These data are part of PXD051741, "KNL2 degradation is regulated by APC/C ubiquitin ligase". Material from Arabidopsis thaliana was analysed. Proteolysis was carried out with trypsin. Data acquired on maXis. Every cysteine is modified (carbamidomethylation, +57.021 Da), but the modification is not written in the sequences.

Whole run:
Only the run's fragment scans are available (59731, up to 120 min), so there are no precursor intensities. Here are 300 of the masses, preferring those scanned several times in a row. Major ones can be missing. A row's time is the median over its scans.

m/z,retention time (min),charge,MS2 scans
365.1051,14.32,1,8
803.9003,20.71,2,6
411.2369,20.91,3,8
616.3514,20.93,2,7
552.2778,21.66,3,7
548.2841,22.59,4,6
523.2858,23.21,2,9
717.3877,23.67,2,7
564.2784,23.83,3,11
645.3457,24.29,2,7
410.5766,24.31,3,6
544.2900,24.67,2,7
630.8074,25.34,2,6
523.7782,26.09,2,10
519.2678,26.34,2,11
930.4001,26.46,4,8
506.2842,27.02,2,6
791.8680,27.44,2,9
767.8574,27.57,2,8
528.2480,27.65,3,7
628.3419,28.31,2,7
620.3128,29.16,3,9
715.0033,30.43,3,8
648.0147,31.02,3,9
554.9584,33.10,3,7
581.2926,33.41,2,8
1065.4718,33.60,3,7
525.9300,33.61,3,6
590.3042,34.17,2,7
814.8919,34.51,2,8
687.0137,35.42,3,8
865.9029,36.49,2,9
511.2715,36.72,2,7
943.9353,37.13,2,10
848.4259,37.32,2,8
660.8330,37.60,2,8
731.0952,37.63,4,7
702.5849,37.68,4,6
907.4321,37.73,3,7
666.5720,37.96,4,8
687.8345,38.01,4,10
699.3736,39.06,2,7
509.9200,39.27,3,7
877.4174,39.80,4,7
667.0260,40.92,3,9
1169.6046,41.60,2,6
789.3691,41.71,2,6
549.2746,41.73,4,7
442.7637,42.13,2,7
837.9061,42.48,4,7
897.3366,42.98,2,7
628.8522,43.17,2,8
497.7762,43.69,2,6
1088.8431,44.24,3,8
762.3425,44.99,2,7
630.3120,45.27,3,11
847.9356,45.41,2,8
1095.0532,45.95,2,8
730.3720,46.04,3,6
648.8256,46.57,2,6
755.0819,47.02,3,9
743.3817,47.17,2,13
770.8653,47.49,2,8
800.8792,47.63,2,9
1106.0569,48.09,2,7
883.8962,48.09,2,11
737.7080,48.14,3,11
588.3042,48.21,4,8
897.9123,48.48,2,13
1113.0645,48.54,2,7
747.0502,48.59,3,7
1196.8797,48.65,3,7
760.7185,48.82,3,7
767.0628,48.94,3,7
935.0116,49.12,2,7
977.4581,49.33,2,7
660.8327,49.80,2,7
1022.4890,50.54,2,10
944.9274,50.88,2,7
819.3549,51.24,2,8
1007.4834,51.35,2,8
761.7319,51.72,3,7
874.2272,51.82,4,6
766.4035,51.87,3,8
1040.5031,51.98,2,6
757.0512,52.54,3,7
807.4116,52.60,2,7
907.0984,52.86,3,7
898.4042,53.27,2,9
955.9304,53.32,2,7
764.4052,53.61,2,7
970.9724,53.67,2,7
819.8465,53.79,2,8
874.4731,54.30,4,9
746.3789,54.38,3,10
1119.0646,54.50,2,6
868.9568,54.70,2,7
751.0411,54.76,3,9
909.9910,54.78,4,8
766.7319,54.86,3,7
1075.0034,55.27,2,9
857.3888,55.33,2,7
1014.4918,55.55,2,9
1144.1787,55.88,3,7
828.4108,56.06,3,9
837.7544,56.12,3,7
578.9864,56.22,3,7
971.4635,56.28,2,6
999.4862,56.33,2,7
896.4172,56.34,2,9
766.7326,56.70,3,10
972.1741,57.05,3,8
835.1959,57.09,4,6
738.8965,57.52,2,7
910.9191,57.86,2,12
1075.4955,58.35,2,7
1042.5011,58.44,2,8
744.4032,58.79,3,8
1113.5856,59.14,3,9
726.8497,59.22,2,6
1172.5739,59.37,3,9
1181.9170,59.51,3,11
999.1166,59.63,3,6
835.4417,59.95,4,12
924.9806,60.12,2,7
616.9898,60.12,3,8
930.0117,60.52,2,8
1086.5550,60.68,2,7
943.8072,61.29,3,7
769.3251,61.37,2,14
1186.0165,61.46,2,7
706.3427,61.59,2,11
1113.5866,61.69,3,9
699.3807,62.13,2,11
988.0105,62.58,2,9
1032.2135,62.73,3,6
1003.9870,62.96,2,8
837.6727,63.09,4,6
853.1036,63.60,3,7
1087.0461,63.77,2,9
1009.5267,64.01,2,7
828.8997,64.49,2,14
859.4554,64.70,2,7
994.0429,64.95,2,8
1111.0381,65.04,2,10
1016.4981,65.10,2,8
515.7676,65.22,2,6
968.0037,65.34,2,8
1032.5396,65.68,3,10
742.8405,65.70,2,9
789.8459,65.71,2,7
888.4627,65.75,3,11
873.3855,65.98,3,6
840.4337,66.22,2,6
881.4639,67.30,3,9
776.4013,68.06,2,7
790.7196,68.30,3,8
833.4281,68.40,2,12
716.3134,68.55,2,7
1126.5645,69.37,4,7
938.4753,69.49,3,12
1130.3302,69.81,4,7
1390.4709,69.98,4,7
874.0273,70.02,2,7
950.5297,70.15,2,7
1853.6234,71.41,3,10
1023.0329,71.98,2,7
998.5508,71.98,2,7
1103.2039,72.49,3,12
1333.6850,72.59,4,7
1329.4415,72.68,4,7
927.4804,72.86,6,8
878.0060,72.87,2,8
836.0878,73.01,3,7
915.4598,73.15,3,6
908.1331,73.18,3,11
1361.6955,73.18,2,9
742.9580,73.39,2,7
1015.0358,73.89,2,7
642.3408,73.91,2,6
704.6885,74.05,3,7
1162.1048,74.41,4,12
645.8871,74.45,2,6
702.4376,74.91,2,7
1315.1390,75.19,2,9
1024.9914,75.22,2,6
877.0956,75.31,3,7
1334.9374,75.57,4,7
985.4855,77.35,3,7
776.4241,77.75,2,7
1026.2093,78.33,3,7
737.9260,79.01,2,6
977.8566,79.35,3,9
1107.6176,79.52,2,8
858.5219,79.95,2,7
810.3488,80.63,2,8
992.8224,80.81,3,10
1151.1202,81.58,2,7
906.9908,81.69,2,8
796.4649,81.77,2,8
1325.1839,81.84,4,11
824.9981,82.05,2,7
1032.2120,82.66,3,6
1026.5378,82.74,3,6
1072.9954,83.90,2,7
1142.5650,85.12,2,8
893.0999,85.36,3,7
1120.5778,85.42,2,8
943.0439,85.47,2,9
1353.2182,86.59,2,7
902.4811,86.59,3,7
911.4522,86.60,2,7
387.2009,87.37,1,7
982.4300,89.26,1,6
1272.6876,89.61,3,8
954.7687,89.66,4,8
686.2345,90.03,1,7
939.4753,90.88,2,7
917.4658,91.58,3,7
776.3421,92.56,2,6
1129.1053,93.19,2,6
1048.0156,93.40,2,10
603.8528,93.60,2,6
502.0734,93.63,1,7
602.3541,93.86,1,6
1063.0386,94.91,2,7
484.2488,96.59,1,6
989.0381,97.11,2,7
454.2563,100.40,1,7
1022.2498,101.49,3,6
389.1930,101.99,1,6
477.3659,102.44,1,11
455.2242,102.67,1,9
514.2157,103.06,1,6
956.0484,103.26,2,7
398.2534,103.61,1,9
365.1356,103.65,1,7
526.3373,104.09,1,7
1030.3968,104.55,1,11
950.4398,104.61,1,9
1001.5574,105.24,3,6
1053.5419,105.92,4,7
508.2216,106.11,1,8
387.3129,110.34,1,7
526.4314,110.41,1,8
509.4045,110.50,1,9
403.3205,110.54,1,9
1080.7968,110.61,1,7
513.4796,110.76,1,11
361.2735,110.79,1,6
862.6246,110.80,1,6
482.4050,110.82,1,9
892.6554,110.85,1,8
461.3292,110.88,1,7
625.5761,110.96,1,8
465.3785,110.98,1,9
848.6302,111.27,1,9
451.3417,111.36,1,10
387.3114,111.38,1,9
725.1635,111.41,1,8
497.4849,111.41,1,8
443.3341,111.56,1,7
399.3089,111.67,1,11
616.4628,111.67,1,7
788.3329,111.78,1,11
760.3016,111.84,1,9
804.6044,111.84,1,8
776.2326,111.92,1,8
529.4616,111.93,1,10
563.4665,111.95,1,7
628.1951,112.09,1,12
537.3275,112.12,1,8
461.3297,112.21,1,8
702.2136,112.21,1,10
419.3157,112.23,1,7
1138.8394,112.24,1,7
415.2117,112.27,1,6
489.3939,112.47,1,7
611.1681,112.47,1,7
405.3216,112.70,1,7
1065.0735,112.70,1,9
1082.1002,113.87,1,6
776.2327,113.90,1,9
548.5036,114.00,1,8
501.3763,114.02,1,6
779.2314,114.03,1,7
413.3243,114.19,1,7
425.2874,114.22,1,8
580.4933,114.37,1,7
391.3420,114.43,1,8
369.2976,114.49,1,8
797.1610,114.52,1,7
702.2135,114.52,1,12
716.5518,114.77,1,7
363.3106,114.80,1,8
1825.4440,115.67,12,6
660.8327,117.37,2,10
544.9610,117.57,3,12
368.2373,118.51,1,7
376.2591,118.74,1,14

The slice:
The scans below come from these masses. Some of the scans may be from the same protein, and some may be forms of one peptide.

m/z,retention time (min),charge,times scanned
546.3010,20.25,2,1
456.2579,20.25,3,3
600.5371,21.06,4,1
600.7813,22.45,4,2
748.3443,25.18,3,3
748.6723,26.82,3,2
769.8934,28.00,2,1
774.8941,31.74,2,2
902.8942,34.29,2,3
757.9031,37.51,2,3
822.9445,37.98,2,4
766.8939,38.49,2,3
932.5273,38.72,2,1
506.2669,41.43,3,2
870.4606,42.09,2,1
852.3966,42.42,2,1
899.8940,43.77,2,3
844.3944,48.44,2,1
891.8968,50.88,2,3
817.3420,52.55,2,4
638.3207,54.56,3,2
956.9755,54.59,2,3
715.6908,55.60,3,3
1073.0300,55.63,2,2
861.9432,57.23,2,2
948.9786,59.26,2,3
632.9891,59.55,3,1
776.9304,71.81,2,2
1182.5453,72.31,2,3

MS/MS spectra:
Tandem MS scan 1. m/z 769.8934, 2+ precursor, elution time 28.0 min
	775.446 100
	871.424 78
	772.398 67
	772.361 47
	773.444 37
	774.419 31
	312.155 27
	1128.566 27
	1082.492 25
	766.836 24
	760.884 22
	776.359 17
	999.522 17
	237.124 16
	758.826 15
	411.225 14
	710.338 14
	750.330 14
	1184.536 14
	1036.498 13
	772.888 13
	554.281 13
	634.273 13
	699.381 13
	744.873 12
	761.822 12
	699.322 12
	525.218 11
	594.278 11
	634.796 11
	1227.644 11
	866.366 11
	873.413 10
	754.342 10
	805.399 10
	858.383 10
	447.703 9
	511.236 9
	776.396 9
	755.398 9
Hits:
1. [+26.0157]-DGIVEKPEEAAAQR (prob. 25%)
Protein: DEAD-box ATP-dependent RNA helicase 21 (RH21, P93008), if the peptide is right
Interpreted peaks: 871.424: y8; 999.522: y9; 1128.566: y10; 1227.644: y11; 312.155: b3; 411.225: b4; 760.884: parent-H2O²⁺

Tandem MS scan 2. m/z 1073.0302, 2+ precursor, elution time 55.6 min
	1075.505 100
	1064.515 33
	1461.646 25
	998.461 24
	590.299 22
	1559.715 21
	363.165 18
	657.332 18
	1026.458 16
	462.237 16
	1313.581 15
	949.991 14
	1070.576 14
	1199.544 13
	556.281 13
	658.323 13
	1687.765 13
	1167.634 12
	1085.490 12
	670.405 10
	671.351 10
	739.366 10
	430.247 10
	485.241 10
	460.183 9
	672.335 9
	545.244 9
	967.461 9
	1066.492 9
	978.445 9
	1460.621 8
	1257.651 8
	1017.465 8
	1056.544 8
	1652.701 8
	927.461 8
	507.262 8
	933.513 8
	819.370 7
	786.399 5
Hits:
1. DMNVLYQNPHEAQLLFGR (prob. 90%)
Protein: DEAD-box ATP-dependent RNA helicase 21 (RH21, P93008)
Interpreted peaks: 933.513: y8; 1070.576: y9; 1167.634: y10; 949.991: y16²⁺; 460.183: b4; 978.445: b8; 1075.505: b9; 1064.515: parent-NH3²⁺

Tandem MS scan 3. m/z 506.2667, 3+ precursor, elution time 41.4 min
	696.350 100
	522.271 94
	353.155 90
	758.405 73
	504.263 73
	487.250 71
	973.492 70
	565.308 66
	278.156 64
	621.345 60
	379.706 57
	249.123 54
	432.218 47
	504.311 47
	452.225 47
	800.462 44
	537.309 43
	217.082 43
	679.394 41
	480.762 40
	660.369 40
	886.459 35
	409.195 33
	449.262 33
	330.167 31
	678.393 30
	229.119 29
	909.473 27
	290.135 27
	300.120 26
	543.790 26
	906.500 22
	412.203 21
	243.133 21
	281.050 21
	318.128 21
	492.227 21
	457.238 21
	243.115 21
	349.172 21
Hits:
1. TTDLISQHVIMMK (prob. 99%)
Protein: DEAD-box ATP-dependent RNA helicase 21 (RH21, P93008)
Interpreted peaks: 278.156: y2; 409.195: y3; 522.271: y4; 621.345: y5; 758.405: y6; 379.706: y6²⁺; 886.459: y7; 973.492: y8; 487.250: y8²⁺; 543.790: y9²⁺; 318.128: b3; 504.263: y4-H2O; 300.120: b3-H2O; 290.135: a3; 330.167: int. TDL; 353.155: int. SQH; 452.225: int. SQHV

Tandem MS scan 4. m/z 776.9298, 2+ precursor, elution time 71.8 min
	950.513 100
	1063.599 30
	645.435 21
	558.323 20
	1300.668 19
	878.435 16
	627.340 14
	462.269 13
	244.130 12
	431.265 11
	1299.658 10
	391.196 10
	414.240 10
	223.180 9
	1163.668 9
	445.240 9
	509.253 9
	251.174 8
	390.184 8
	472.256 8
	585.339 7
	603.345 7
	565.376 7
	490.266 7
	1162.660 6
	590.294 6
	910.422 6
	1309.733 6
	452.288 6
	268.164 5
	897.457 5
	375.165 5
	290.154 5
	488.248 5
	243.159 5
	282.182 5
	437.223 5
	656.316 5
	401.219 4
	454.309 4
Hits:
1. TAAFVLPMLAYISR (prob. 90%)
Protein: DEAD-box ATP-dependent RNA helicase 21 (RH21, P93008) (or a close relative)
Interpreted peaks: 950.513: y8; 1063.599: y9; 1162.660: y10; 1309.733: y11; 244.130: b3; 391.196: b4; 490.266: b5; 603.345: b6; 472.256: b5-H2O; 585.339: b6-H2O; 462.269: a5; 431.265: int. AFVL

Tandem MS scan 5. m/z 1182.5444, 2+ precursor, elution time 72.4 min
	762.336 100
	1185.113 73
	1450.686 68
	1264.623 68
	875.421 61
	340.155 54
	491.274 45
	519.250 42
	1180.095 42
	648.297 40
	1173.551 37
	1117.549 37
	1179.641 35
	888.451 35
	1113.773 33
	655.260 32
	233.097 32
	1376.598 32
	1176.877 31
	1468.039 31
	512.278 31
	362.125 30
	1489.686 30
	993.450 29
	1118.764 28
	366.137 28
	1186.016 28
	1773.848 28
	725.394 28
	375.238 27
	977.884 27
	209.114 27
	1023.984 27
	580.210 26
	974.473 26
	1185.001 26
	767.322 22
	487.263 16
Hits:
1. QIDEEGIEDAFELLNETNER (prob. 90%)
Protein: Coatomer subunit beta'-1 (At1g79990, Q9CAA0)
Interpreted peaks: 519.250: y4; 648.297: y5; 762.336: y6; 875.421: y7; 1117.549: y9; 1264.623: y10; 1450.686: y12; 1376.598: b12; 1489.686: b13; 340.155: b3-NH3; 655.260: b6-NH3; 1173.551: parent-H2O²⁺

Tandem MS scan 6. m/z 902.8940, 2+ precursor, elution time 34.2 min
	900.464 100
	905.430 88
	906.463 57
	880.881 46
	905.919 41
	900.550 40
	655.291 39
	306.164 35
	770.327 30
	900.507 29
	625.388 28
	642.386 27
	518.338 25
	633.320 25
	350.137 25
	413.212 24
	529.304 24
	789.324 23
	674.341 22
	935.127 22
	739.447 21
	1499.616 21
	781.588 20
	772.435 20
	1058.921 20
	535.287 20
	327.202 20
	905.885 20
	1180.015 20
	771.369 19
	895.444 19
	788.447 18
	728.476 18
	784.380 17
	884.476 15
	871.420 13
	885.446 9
Hits:
1. VREEAADTYDSFDMR (prob. 90%)
Protein: DEAD-box ATP-dependent RNA helicase 21 (RH21, P93008)
Interpreted peaks: 306.164: y2; 655.291: y5; 770.327: y6; 771.369: b7; 1499.616: b13

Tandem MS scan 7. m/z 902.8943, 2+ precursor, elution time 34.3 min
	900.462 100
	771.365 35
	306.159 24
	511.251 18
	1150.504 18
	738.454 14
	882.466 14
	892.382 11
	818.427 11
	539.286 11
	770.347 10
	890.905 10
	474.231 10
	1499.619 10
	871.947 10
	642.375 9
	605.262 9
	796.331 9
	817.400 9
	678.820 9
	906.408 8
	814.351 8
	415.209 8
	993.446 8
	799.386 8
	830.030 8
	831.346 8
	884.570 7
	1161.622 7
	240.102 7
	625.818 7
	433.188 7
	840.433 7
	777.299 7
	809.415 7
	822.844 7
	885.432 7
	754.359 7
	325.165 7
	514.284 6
Same precursor as scan 6 and at about the same time. Recurring here: that scan's b7, b13 and y2.
Hits:
1. VREEAADTYDSFDMR (prob. 60%)
Protein: DEAD-box ATP-dependent RNA helicase 21 (RH21, P93008), if the peptide is right
Interpreted peaks: 306.159: y2; 771.365: b7; 1150.504: b10; 1499.619: b13

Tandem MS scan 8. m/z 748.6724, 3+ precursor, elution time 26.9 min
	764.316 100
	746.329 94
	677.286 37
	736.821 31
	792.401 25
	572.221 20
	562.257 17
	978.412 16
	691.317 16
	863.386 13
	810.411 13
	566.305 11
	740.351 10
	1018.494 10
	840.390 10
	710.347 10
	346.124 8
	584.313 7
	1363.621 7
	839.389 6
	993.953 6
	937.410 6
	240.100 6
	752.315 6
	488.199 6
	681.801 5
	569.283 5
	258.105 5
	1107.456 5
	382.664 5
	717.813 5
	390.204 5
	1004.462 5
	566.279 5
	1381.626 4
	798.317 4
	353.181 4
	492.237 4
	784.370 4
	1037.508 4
Hits:
1. EQLGRPEPETEDVSN[+0.9840]GDTNR (prob. 99%)
Protein: DEAD-box ATP-dependent RNA helicase 21 (RH21, P93008)
Interpreted peaks: 390.204: y3; 562.257: y5; 677.286: y6; 764.316: y7; 382.664: y7²⁺; 863.386: y8; 978.412: y9; 1107.456: y10; 717.813: y13²⁺; 937.410: y17²⁺; 993.953: y18²⁺; 258.105: b2; 584.313: b5; 810.411: b7; 569.283: b10²⁺; 1381.626: b12; 691.317: b12²⁺; 784.370: b14²⁺; 240.100: b2-H2O; 353.181: b3-H2O; 566.305: b5-H2O; 792.401: b7-H2O; 1018.494: b9-H2O; 1363.621: b12-H2O; 346.124: int. TED; 572.221: int. PETED

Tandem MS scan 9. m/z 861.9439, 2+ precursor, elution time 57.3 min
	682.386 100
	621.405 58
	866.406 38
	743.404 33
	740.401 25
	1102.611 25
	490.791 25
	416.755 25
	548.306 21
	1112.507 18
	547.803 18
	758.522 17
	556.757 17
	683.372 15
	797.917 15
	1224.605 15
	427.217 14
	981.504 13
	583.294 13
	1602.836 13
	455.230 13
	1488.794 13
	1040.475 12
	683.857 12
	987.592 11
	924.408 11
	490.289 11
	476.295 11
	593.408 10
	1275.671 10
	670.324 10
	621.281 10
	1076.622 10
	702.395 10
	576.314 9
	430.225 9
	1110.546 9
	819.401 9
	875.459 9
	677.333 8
Hits:
1. [-17.0265]-QMLVQSNSAVPPELAR (prob. 90%)
Protein: DEAD-box ATP-dependent RNA helicase 21 (RH21, P93008)
Interpreted peaks: 682.386: y6; 455.230: b4; 583.294: b5; 670.324: b6; 797.917: y15-NH3²⁺; 924.408: b9-H2O

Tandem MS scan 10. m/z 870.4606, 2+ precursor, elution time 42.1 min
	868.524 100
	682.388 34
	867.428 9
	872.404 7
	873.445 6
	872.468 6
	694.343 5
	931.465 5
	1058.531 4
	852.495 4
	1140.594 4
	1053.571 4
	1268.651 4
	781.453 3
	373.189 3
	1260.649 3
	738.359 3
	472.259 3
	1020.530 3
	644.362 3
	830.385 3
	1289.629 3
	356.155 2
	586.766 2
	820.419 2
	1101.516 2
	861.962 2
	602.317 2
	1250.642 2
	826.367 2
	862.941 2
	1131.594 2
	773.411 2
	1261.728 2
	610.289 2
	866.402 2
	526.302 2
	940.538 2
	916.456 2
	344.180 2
Hits:
1. QMLVQSNSAVPPELAR (prob. 90%)
Protein: DEAD-box ATP-dependent RNA helicase 21 (RH21, P93008)
Interpreted peaks: 682.388: y6; 781.453: y7; 852.495: y8; 1053.571: y10; 1140.594: y11; 1268.651: y12; 373.189: b3; 472.259: b4; 1058.531: b10; 1250.642: y12-H2O

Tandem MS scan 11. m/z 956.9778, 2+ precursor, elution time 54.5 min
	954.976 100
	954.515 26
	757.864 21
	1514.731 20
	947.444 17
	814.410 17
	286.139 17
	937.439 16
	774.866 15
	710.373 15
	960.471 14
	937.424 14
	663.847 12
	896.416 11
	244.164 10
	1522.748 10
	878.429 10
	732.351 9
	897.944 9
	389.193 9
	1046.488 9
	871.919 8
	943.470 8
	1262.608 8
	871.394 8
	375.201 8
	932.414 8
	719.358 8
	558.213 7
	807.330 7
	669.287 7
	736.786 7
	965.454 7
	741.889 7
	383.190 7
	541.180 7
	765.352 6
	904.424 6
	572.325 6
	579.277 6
Hits:
1. GIDIPDVAHVINYDM[+15.9949]PK (prob. 99%)
Protein: DEAD-box ATP-dependent RNA helicase 21 (RH21, P93008)
Interpreted peaks: 244.164: y2; 669.287: y5; 896.416: y7; 1514.731: y13; 757.864: y13²⁺; 814.410: y14²⁺; 871.919: y15²⁺; 286.139: b3; 710.373: b7; 1522.748: b14; 383.190: int. PDVA

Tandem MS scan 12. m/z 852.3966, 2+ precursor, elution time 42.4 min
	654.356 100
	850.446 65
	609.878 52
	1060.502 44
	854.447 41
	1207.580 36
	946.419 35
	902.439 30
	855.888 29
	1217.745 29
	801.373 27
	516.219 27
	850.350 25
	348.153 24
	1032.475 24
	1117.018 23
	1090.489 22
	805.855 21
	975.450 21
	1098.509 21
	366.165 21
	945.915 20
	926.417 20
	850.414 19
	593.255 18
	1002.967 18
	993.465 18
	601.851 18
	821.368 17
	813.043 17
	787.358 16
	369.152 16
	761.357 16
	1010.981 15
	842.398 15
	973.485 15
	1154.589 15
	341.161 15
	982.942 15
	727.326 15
Hits:
1. TTYMFSATM[+15.9949]PPGVER (prob. 90%)
Protein: DEAD-box ATP-dependent RNA helicase 21 (RH21, P93008)
Interpreted peaks: 654.356: y6; 902.439: y8; 973.485: y9; 1060.502: y10; 1207.580: y11; 366.165: b3; 348.153: b3-H2O

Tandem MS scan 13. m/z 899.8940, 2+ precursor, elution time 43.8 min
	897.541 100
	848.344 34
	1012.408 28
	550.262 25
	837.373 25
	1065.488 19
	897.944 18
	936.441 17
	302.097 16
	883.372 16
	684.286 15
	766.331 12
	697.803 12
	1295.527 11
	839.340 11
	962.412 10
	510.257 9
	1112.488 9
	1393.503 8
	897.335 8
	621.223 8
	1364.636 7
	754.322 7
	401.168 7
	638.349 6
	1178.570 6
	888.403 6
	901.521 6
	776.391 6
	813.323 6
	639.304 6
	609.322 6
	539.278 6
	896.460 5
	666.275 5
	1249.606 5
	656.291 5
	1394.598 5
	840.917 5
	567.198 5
Hits:
1. GM[+15.9949]TEDALEVATDPDYR (prob. 99%)
Protein: Coatomer subunit beta'-1 (At1g79990, Q9CAA0)
Interpreted peaks: 550.262: y4; 766.331: y6; 837.373: y7; 936.441: y8; 1065.488: y9; 1178.570: y10; 1249.606: y11; 1364.636: y12; 621.223: b6; 962.412: b9

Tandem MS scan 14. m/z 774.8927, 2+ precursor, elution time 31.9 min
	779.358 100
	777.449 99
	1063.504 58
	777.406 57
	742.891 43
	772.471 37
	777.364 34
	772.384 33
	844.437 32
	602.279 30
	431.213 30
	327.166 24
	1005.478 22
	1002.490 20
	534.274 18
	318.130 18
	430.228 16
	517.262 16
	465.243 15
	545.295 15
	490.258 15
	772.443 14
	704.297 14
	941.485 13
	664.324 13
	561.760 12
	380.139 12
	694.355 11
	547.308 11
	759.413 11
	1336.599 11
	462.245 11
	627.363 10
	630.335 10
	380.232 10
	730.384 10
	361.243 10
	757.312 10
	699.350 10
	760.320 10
Hits:
1. TTDLISQHVIM[+15.9949]M[+15.9949]K (prob. 90%)
Protein: DEAD-box ATP-dependent RNA helicase 21 (RH21, P93008)
Interpreted peaks: 1005.478: y8; 318.130: b3; 431.213: b4; 941.485: y8-CH4SO; 742.891: parent-CH4SO²⁺

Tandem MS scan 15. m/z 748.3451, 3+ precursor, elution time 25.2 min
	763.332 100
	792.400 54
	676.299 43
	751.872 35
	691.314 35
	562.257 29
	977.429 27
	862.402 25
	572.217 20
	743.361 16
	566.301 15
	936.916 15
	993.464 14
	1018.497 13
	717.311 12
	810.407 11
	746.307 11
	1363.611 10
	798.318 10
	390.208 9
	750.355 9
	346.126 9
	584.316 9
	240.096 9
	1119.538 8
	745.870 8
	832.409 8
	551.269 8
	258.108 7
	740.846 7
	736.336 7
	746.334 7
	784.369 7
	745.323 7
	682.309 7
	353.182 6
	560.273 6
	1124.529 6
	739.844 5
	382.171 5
Against scan 8, this peptide measures about 0.98 Da lighter. The peaks in common include scan 8's b2, b5, b7, b12²⁺, b14²⁺, y3 and y5. Moved by the same mass, divided by the ion's charge: scan 8's y6 to 676.299, y7 to 763.332, y7²⁺ to 382.171, y8 to 862.402, y9 to 977.429.
Hits:
1. EQLGRPEPETEDVSNGDTNR (prob. 99%)
Protein: DEAD-box ATP-dependent RNA helicase 21 (RH21, P93008)
Interpreted peaks: 390.208: y3; 562.257: y5; 676.299: y6; 763.332: y7; 382.171: y7²⁺; 862.402: y8; 977.429: y9; 717.311: y13²⁺; 936.916: y17²⁺; 993.464: y18²⁺; 258.108: b2; 584.316: b5; 810.407: b7; 691.314: b12²⁺; 740.846: b13²⁺; 784.369: b14²⁺; 745.323: y7-H2O; 746.307: y7-NH3; 240.096: b2-H2O; 353.182: b3-H2O; 566.301: b5-H2O; 792.400: b7-H2O; 1018.497: b9-H2O; 1119.538: b10-H2O; 560.273: b10-H2O²⁺; 1363.611: b12-H2O; 682.309: b12-H2O²⁺; 346.126: int. TED; 572.217: int. PETED

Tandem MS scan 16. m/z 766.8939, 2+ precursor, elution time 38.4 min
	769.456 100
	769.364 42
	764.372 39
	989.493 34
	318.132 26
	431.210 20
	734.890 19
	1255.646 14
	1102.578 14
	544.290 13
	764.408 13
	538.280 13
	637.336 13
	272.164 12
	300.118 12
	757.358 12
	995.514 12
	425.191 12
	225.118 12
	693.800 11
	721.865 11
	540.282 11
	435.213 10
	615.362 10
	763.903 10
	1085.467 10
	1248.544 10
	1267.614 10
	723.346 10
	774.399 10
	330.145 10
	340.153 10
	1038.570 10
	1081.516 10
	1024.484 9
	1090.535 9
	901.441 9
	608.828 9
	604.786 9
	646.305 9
Against scan 14, this peptide measures about 16.00 Da lighter. Shared peaks include that scan's b3 and b4. Moved by the same mass: that scan's y8 to 989.493.
Hits:
1. TTDLISQHVIM[+15.9949]MK (prob. 80%)
2. TTDLISQHVIMM[+15.9949]K (prob. 20%)
Protein: DEAD-box ATP-dependent RNA helicase 21 (RH21, P93008)
Interpreted peaks (first sequence): 425.191: y3; 538.280: y4; 637.336: y5; 774.399: y6; 989.493: y8; 1102.578: y9; 318.132: b3; 431.210: b4; 544.290: b5; 995.514: b9; 1255.646: b11; 300.118: b3-H2O

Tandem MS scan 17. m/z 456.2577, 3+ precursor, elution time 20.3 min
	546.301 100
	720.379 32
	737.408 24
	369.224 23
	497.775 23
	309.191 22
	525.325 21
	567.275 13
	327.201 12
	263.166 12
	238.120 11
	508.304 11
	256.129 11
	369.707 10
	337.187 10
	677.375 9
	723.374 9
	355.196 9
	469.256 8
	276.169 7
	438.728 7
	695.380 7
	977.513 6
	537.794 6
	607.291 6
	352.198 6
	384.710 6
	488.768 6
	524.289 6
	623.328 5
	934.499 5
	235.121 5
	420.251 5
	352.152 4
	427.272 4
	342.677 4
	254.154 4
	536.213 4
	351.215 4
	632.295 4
Hits:
1. FKPGTVPDRPPR (prob. 99%)
Protein: DEAD-box ATP-dependent RNA helicase 21 (RH21, P93008)
Interpreted peaks: 369.224: y3; 525.325: y4; 263.166: y4²⁺; 737.408: y6; 497.775: y9²⁺; 546.301: y10²⁺; 276.169: b2; 351.215: y3-H2O; 352.198: y3-NH3; 623.328: y5-NH3; 720.379: y6-NH3; 977.513: y9-NH3; 488.768: y9-H2O²⁺; 238.120: int. PGT-H2O; 256.129: int. PGT; 355.196: int. PGTV; 567.275: int. PGTVPD

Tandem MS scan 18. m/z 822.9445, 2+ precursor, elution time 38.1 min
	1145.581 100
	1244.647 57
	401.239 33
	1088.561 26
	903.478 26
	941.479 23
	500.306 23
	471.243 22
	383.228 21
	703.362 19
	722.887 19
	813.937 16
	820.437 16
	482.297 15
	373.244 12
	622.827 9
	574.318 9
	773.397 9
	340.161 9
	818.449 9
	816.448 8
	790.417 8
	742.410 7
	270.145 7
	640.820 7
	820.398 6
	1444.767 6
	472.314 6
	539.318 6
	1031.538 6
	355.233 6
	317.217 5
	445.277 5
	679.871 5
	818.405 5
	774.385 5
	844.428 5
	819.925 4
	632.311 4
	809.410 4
Hits:
1. VTSIVGGQSIEEQGLK (prob. 99%)
Protein: DEAD-box ATP-dependent RNA helicase 21 (RH21, P93008)
Interpreted peaks: 317.217: y3; 445.277: y4; 574.318: y5; 703.362: y6; 816.448: y7; 903.478: y8; 1031.538: y9; 1088.561: y10; 1145.581: y11; 1244.647: y12; 622.827: y12²⁺; 1444.767: y14; 722.887: y14²⁺; 401.239: b4; 500.306: b5; 742.410: b8; 270.145: b3-H2O; 383.228: b4-H2O; 482.297: b5-H2O; 539.318: b6-H2O; 373.244: a4; 472.314: a5; 813.937: parent-H2O²⁺

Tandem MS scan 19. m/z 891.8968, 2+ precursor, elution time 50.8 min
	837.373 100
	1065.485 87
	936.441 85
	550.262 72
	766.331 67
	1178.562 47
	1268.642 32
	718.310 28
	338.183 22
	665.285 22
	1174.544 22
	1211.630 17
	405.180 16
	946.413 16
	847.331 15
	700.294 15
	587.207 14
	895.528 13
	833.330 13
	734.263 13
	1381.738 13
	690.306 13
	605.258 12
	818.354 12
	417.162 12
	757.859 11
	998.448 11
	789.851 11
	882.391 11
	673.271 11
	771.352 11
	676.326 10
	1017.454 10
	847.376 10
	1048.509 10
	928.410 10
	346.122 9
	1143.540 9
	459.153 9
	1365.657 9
Against scan 13, the neutral mass is about 15.99 Da lighter. The peaks in common include that scan's y4, y6, y7, y8, y9 and y10. Moved by the same mass: that scan's b9 to 946.413.
Hits:
1. GMTEDALEVATDPDYR (prob. 99%)
Protein: Coatomer subunit beta'-1 (At1g79990, Q9CAA0)
Interpreted peaks: 338.183: y2; 550.262: y4; 665.285: y5; 766.331: y6; 837.373: y7; 936.441: y8; 1065.485: y9; 1178.562: y10; 718.310: b7; 946.413: b9; 1017.454: b10; 587.207: b6-H2O; 700.294: b7-H2O; 928.410: b9-H2O; 346.122: int. TED; 417.162: int. TEDA

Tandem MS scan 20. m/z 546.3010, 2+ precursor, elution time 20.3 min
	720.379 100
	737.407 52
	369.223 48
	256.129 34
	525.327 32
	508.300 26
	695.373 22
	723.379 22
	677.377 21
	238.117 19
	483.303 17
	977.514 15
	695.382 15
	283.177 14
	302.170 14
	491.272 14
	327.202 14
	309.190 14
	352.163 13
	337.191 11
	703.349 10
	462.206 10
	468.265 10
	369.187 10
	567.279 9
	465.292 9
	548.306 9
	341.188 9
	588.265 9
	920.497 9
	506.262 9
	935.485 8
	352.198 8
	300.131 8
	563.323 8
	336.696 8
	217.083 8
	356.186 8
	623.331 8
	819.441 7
Relative to scan 17, this peptide measures about 275.16 Da lighter. Recurring here: that scan's y3, y4 and y6.
Hits:
1. PGTVPDRPPR (prob. 85%)
Protein: DEAD-box ATP-dependent RNA helicase 21 (RH21, P93008)
Interpreted peaks: 369.223: y3; 525.327: y4; 737.407: y6; 256.129: b3; 567.279: b6; 723.379: b7; 352.198: y3-NH3; 508.300: y4-NH3; 623.331: y5-NH3; 720.379: y6-NH3; 819.441: y7-NH3; 920.497: y8-NH3; 977.514: y9-NH3; 238.117: b3-H2O; 337.191: b4-H2O; 695.382: a7; 369.187: int. PDR

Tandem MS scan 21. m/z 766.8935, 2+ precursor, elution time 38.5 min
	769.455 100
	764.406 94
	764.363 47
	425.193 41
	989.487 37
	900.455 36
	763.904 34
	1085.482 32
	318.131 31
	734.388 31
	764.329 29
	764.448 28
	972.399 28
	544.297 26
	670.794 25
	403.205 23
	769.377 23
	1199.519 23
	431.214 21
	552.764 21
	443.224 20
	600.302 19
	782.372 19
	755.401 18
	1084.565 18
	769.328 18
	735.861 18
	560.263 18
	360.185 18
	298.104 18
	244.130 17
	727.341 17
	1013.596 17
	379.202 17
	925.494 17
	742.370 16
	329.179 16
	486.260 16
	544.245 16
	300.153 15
Relative to scan 14, the neutral mass is about 16.00 Da lighter. The peaks in common include that scan's b3 and b4. Shifted by that mass: scan 14's y8 to 989.487.
Hits:
1. TTDLISQHVIM[+15.9949]MK (prob. 55%)
2. TTDLISQHVIMM[+15.9949]K (prob. 35%)
Protein: DEAD-box ATP-dependent RNA helicase 21 (RH21, P93008)
Interpreted peaks (first sequence): 425.193: y3; 989.487: y8; 318.131: b3; 431.214: b4; 544.297: b5; 443.224: y7-NH3²⁺; 925.494: y8-CH4SO; 1084.565: y9-H2O; 742.370: b7-NH3

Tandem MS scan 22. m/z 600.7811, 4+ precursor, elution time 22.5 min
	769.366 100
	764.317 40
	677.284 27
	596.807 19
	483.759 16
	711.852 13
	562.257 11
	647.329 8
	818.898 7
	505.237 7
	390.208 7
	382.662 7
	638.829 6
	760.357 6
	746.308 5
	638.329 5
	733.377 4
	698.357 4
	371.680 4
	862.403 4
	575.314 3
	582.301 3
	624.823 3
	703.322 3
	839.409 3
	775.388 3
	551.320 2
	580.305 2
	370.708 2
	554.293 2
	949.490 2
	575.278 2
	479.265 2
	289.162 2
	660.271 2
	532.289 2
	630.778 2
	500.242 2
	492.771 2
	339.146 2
Compared with scan 8, this peptide measures about 156.10 Da heavier. Shared peaks include that scan's y3, y5, y6, y7 and y7²⁺. Shifted by that mass, divided by the ion's charge: scan 8's b10²⁺ to 647.329 (b11²⁺ here), b12²⁺ to 769.366 (b13²⁺ here).
Hits:
1. REQLGRPEPETEDVSN[+0.9840]GDTNR (prob. 99%)
Protein: DEAD-box ATP-dependent RNA helicase 21 (RH21, P93008)
Interpreted peaks: 289.162: y2; 390.208: y3; 505.237: y4; 562.257: y5; 677.284: y6; 339.146: y6²⁺; 764.317: y7; 382.662: y7²⁺; 370.708: b6²⁺; 483.759: b8²⁺; 532.289: b9²⁺; 596.807: b10²⁺; 647.329: b11²⁺; 711.852: b12²⁺; 769.366: b13²⁺; 818.898: b14²⁺; 575.278: b15³⁺; 746.308: y7-H2O; 949.490: b8-NH3; 638.329: b11-H2O²⁺; 760.357: b13-H2O²⁺; 638.829: b11-H2O²⁺ M+1

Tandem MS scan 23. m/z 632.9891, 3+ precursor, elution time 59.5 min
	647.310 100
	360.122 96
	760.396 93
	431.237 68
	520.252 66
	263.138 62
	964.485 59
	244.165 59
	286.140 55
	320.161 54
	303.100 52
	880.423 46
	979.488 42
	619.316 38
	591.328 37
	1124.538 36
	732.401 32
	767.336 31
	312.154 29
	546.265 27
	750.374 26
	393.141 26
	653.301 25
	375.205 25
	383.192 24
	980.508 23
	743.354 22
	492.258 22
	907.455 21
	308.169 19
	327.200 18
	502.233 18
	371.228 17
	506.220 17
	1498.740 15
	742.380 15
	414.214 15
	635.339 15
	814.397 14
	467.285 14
Compared with scan 11, this peptide measures about 16.00 Da lighter. Recurring here: scan 11's b3 and y2. Shifted by that mass: scan 11's y5 to 653.301, y7 to 880.423, y13 to 1498.740.
Hits:
1. GIDIPDVAHVINYDMPK (prob. 99%)
Protein: DEAD-box ATP-dependent RNA helicase 21 (RH21, P93008)
Interpreted peaks: 244.165: y2; 375.205: y3; 653.301: y5; 767.336: y6; 880.423: y7; 979.488: y8; 1498.740: y13; 286.140: b3; 308.169: int. VAH; 312.154: int. PDV; 327.200: int. VIN; 383.192: int. PDVA; 393.141: int. NYD; 506.220: int. INYD; 520.252: int. PDVAH; 619.316: int. PDVAHV

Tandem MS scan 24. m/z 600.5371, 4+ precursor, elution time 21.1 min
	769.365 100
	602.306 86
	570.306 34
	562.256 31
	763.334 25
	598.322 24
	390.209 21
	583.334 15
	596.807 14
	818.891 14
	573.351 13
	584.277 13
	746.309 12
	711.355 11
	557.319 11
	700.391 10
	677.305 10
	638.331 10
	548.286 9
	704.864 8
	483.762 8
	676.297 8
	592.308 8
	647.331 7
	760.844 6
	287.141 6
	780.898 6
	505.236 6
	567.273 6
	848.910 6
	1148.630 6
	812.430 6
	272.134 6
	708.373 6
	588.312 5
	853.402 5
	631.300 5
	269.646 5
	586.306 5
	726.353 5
Against scan 22, this peptide measures about 0.98 Da lighter. The peaks in common include scan 22's b8²⁺, b10²⁺, b11²⁺, b13²⁺, b14²⁺, y3, y4 and y5. Moved by the same mass: scan 22's y6 to 676.297, y7 to 763.334.
Hits:
1. REQLGRPEPETEDVSNGDTNR (prob. 90%)
Protein: DEAD-box ATP-dependent RNA helicase 21 (RH21, P93008)
Interpreted peaks: 390.209: y3; 505.236: y4; 562.256: y5; 676.297: y6; 763.334: y7; 483.762: b8²⁺; 596.807: b10²⁺; 647.331: b11²⁺; 769.365: b13²⁺; 818.891: b14²⁺; 272.134: y2-NH3; 746.309: y7-NH3; 638.331: b11-H2O²⁺; 760.844: b13-NH3²⁺; 853.402: b15-H2O²⁺

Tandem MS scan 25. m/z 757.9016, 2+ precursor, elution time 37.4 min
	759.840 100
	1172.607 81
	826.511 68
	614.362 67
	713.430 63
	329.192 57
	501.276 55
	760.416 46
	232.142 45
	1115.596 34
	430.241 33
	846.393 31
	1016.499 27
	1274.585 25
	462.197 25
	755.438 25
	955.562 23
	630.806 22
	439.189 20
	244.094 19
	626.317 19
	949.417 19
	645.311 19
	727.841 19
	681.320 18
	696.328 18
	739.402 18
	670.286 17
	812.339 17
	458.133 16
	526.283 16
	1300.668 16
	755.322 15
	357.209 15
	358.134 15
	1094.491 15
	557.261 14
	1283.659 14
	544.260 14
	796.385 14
Hits:
1. ITQGCEIVIATPGR (prob. 99%)
Protein: DEAD-box ATP-dependent RNA helicase 21 (RH21, P93008)
Interpreted peaks: 232.142: y2; 329.192: y3; 430.241: y4; 501.276: y5; 614.362: y6; 713.430: y7; 826.511: y8; 955.562: y9; 1115.596: y10; 1172.607: y11; 1300.668: y12; 1283.659: b12

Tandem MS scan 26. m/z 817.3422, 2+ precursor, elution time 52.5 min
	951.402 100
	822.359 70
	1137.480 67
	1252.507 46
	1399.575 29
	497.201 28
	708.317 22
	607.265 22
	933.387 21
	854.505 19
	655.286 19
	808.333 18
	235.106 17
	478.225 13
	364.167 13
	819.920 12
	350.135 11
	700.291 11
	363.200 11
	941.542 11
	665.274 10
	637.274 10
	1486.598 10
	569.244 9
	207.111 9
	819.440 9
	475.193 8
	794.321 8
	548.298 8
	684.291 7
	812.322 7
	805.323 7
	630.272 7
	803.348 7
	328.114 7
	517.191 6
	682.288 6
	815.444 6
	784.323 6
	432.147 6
Hits:
1. FSFDWENTEDTSR (prob. 99%)
Protein: DEAD-box ATP-dependent RNA helicase 21 (RH21, P93008)
Interpreted peaks: 363.200: y3; 478.225: y4; 607.265: y5; 708.317: y6; 822.359: y7; 951.402: y8; 1137.480: y9; 569.244: y9²⁺; 1252.507: y10; 1399.575: y11; 700.291: y11²⁺; 1486.598: y12; 235.106: b2; 497.201: b4; 812.322: b6; 933.387: y8-H2O; 364.167: b3-H2O; 665.274: b5-H2O; 794.321: b6-H2O; 207.111: a2; 808.333: parent-H2O²⁺; 350.135: int. SFD

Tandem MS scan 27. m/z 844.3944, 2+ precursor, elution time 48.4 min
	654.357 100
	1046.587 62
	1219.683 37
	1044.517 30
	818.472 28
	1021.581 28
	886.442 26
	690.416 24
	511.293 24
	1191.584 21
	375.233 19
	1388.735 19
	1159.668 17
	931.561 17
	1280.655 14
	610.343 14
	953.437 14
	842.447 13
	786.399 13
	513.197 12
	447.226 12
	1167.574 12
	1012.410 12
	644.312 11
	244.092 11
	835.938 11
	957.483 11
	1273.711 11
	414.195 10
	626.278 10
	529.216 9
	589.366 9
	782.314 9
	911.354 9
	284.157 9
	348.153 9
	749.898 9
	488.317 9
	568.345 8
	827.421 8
Relative to scan 12, this peptide measures about 16.00 Da lighter. The peaks in common include that scan's y6. Shifted by that mass: scan 12's y8 to 886.442, y9 to 957.483, y10 to 1044.517, y11 to 1191.584.
Hits:
1. TTYMFSATMPPGVER (prob. 90%)
Protein: DEAD-box ATP-dependent RNA helicase 21 (RH21, P93008)
Interpreted peaks: 654.357: y6; 886.442: y8; 957.483: y9; 1044.517: y10; 1191.584: y11; 348.153: b3-H2O; 529.216: int. YMFS
Further peaks fit a co-eluting peptide: TAQDNIDLQTTILSR, charge 2, m/z 844.94; its peaks: 375.233: y3; 488.317: y4; 589.366: y5; 690.416: y6; 818.472: y7; 931.561: y8; 1046.587: y9; 1159.668: y10; 1273.711: y11; 1388.735: y12

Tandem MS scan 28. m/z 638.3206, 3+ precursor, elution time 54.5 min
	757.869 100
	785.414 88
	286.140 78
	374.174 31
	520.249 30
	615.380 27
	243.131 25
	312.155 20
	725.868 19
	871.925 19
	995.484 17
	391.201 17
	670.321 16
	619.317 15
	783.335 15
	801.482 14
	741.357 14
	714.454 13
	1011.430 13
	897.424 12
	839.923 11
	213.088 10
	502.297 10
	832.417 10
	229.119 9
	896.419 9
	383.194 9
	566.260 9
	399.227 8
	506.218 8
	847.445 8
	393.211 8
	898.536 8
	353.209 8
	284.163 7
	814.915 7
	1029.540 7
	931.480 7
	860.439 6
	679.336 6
Same neutral mass as scan 11, at another charge and at about the same time. Shared peaks include that scan's b3, y7, y13²⁺ and y15²⁺.
Hits:
1. GIDIPDVAHVINYDM[+15.9949]PK (prob. 99%)
Protein: DEAD-box ATP-dependent RNA helicase 21 (RH21, P93008)
Interpreted peaks: 391.201: y3; 783.335: y6; 896.419: y7; 995.484: y8; 757.869: y13²⁺; 871.925: y15²⁺; 619.317: y16³⁺; 286.140: b3; 399.227: b4; 374.174: y3-NH3; 832.417: y7-CH4SO; 725.868: y13-CH4SO²⁺; 839.923: y15-CH4SO²⁺; 213.088: int. PD; 229.119: int. ID; 312.155: int. PDV; 383.194: int. PDVA; 520.249: int. PDVAH

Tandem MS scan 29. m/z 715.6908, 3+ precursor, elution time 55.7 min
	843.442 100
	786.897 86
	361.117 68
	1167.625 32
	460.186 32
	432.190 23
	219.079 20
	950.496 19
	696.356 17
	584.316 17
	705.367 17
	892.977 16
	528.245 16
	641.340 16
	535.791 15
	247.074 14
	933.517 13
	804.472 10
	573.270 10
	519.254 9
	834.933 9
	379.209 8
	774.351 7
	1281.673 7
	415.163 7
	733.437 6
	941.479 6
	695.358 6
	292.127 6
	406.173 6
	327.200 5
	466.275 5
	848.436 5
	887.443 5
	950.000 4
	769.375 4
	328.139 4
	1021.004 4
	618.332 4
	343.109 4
The same neutral mass as scan 2, in a different charge state and at about the same time. The peaks in common include scan 2's b4, y8, y10 and y16²⁺.
Hits:
1. DMNVLYQNPHEAQLLFGR (prob. 99%)
Protein: DEAD-box ATP-dependent RNA helicase 21 (RH21, P93008)
Interpreted peaks: 379.209: y3; 733.437: y6; 804.472: y7; 933.517: y8; 535.791: y9²⁺; 1167.625: y10; 584.316: y10²⁺; 1281.673: y11; 641.340: y11²⁺; 705.367: y12²⁺; 786.897: y13²⁺; 843.442: y14²⁺; 892.977: y15²⁺; 950.000: y16²⁺; 247.074: b2; 361.117: b3; 460.186: b4; 573.270: b5; 696.356: y12-H2O²⁺; 834.933: y14-NH3²⁺; 941.479: y16-NH3²⁺; 343.109: b3-H2O; 219.079: a2; 432.190: a4; 292.127: int. YQ; 327.200: int. NVL; 406.173: int. YQN; 519.254: int. LYQN

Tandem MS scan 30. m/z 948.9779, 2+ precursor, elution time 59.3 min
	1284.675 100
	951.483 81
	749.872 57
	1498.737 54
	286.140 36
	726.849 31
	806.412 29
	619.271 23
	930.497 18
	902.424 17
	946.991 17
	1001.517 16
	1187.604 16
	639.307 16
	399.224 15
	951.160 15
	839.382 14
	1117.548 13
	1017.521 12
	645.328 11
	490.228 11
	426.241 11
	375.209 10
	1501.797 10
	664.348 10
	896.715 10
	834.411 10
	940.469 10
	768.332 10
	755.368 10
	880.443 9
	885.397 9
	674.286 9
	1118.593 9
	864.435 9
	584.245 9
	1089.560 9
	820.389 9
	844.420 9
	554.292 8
The same neutral mass as scan 23, in a different charge state and at about the same time. Shared peaks include that scan's b3, y3 and y13.
Hits:
1. GIDIPDVAHVINYDMPK (prob. 90%)
Protein: DEAD-box ATP-dependent RNA helicase 21 (RH21, P93008)
Interpreted peaks: 375.209: y3; 490.228: y4; 1187.604: y10; 1498.737: y13; 749.872: y13²⁺; 806.412: y14²⁺; 286.140: b3; 399.224: b4; 1017.521: b10; 940.469: parent-NH3²⁺

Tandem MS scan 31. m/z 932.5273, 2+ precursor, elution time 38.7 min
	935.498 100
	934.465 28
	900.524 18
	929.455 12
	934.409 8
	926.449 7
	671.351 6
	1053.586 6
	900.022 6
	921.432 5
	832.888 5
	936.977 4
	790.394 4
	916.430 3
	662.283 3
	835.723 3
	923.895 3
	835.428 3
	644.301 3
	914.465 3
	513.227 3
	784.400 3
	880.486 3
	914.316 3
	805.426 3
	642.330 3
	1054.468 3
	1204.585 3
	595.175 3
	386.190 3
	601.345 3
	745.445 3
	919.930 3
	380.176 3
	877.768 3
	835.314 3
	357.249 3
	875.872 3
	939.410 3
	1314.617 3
Hits:
1. KPSPIQM[+15.9949]AAIPLGLQQR (prob. 60%)
Protein: DEAD-box ATP-dependent RNA helicase 21 (RH21, P93008), if the peptide is right
Interpreted peaks: 601.345: y5; 1053.586: b10; 900.524: parent-CH4SO²⁺

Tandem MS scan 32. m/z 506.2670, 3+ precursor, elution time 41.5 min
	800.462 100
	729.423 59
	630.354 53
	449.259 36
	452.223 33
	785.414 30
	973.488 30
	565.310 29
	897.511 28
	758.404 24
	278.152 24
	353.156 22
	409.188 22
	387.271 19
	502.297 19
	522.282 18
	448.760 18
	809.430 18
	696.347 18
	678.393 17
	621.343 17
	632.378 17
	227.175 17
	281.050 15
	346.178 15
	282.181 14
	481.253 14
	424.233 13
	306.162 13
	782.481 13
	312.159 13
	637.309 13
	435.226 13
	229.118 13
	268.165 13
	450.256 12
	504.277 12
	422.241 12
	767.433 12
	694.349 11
Same precursor as scan 3 and at about the same time. Shared peaks include scan 3's y2, y3, y4, y5, y6 and y8.
Hits:
1. TTDLISQHVIMMK (prob. 99%)
Protein: DEAD-box ATP-dependent RNA helicase 21 (RH21, P93008)
Interpreted peaks: 278.152: y2; 409.188: y3; 522.282: y4; 621.343: y5; 758.404: y6; 973.488: y8; 435.226: y7-NH3²⁺
Further peaks fit a co-eluting peptide: IPAVQDLVR, charge 2, m/z 505.80; its peaks: 282.181: b3; 387.271: y3; 502.297: y4; 630.354: y5; 729.423: y6; 800.462: y7; 897.511: y8

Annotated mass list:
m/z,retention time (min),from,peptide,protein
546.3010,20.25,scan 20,PGTVPDRPPR,RH21
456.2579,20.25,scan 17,FKPGTVPDRPPR,RH21
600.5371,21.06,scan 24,REQLGRPEPETEDVSNGDTNR,RH21
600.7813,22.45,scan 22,REQLGRPEPETEDVSN[+0.9840]GDTNR,RH21
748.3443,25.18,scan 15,EQLGRPEPETEDVSNGDTNR,RH21
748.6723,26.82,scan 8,EQLGRPEPETEDVSN[+0.9840]GDTNR,RH21
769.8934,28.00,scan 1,[+26.0157]-DGIVEKPEEAAAQR (only a guess),"RH21, if the peptide is right"
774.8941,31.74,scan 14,TTDLISQHVIM[+15.9949]M[+15.9949]K,RH21
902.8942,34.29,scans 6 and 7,VREEAADTYDSFDMR,RH21
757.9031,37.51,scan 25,ITQGCEIVIATPGR,RH21
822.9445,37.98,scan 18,VTSIVGGQSIEEQGLK,RH21
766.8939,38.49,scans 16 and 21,TTDLISQHVIM[+15.9949]MK (site uncertain),RH21
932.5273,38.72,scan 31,KPSPIQM[+15.9949]AAIPLGLQQR (uncertain),"RH21, if the peptide is right"
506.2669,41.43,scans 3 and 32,TTDLISQHVIMMK,RH21
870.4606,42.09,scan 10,QMLVQSNSAVPPELAR,RH21
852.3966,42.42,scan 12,TTYMFSATM[+15.9949]PPGVER,RH21
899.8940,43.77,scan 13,GM[+15.9949]TEDALEVATDPDYR,At1g79990
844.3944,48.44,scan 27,TTYMFSATMPPGVER,RH21
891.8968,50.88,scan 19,GMTEDALEVATDPDYR,At1g79990
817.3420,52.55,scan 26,FSFDWENTEDTSR,RH21
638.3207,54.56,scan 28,GIDIPDVAHVINYDM[+15.9949]PK,RH21
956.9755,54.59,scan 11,GIDIPDVAHVINYDM[+15.9949]PK,RH21
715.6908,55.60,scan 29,DMNVLYQNPHEAQLLFGR,RH21
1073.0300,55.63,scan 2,DMNVLYQNPHEAQLLFGR,RH21
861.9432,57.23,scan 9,[-17.0265]-QMLVQSNSAVPPELAR,RH21
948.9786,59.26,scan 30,GIDIPDVAHVINYDMPK,RH21
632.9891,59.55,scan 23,GIDIPDVAHVINYDMPK,RH21
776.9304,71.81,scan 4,TAAFVLPMLAYISR,RH21 (or a close relative)
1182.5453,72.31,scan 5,QIDEEGIEDAFELLNETNER,At1g79990

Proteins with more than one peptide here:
- Scans 2, 3, 4, 6, 8, 9, 10, 11, 12, 14, 15, 16, 17, 18, 20, 21, 22, 23, 24, 25, 26, 27, 28, 29, 30 and 32: 14 peptides of DEAD-box ATP-dependent RNA helicase 21 (RH21, P93008). These scans cover residues 52-72, 186-216, 260-274, 364-377, 420-449, 513-527, 547-559, 639-655, 693-708 and 714-725 of its 733 residues. 1 of the peptides could also come from a close relative. Scans 1, 7 and 31 may belong here too.
- Scans 5, 13 and 19: 2 peptides of Coatomer subunit beta'-1 (At1g79990, Q9CAA0). These scans cover residues 504-523 and 629-644 of its 920 residues.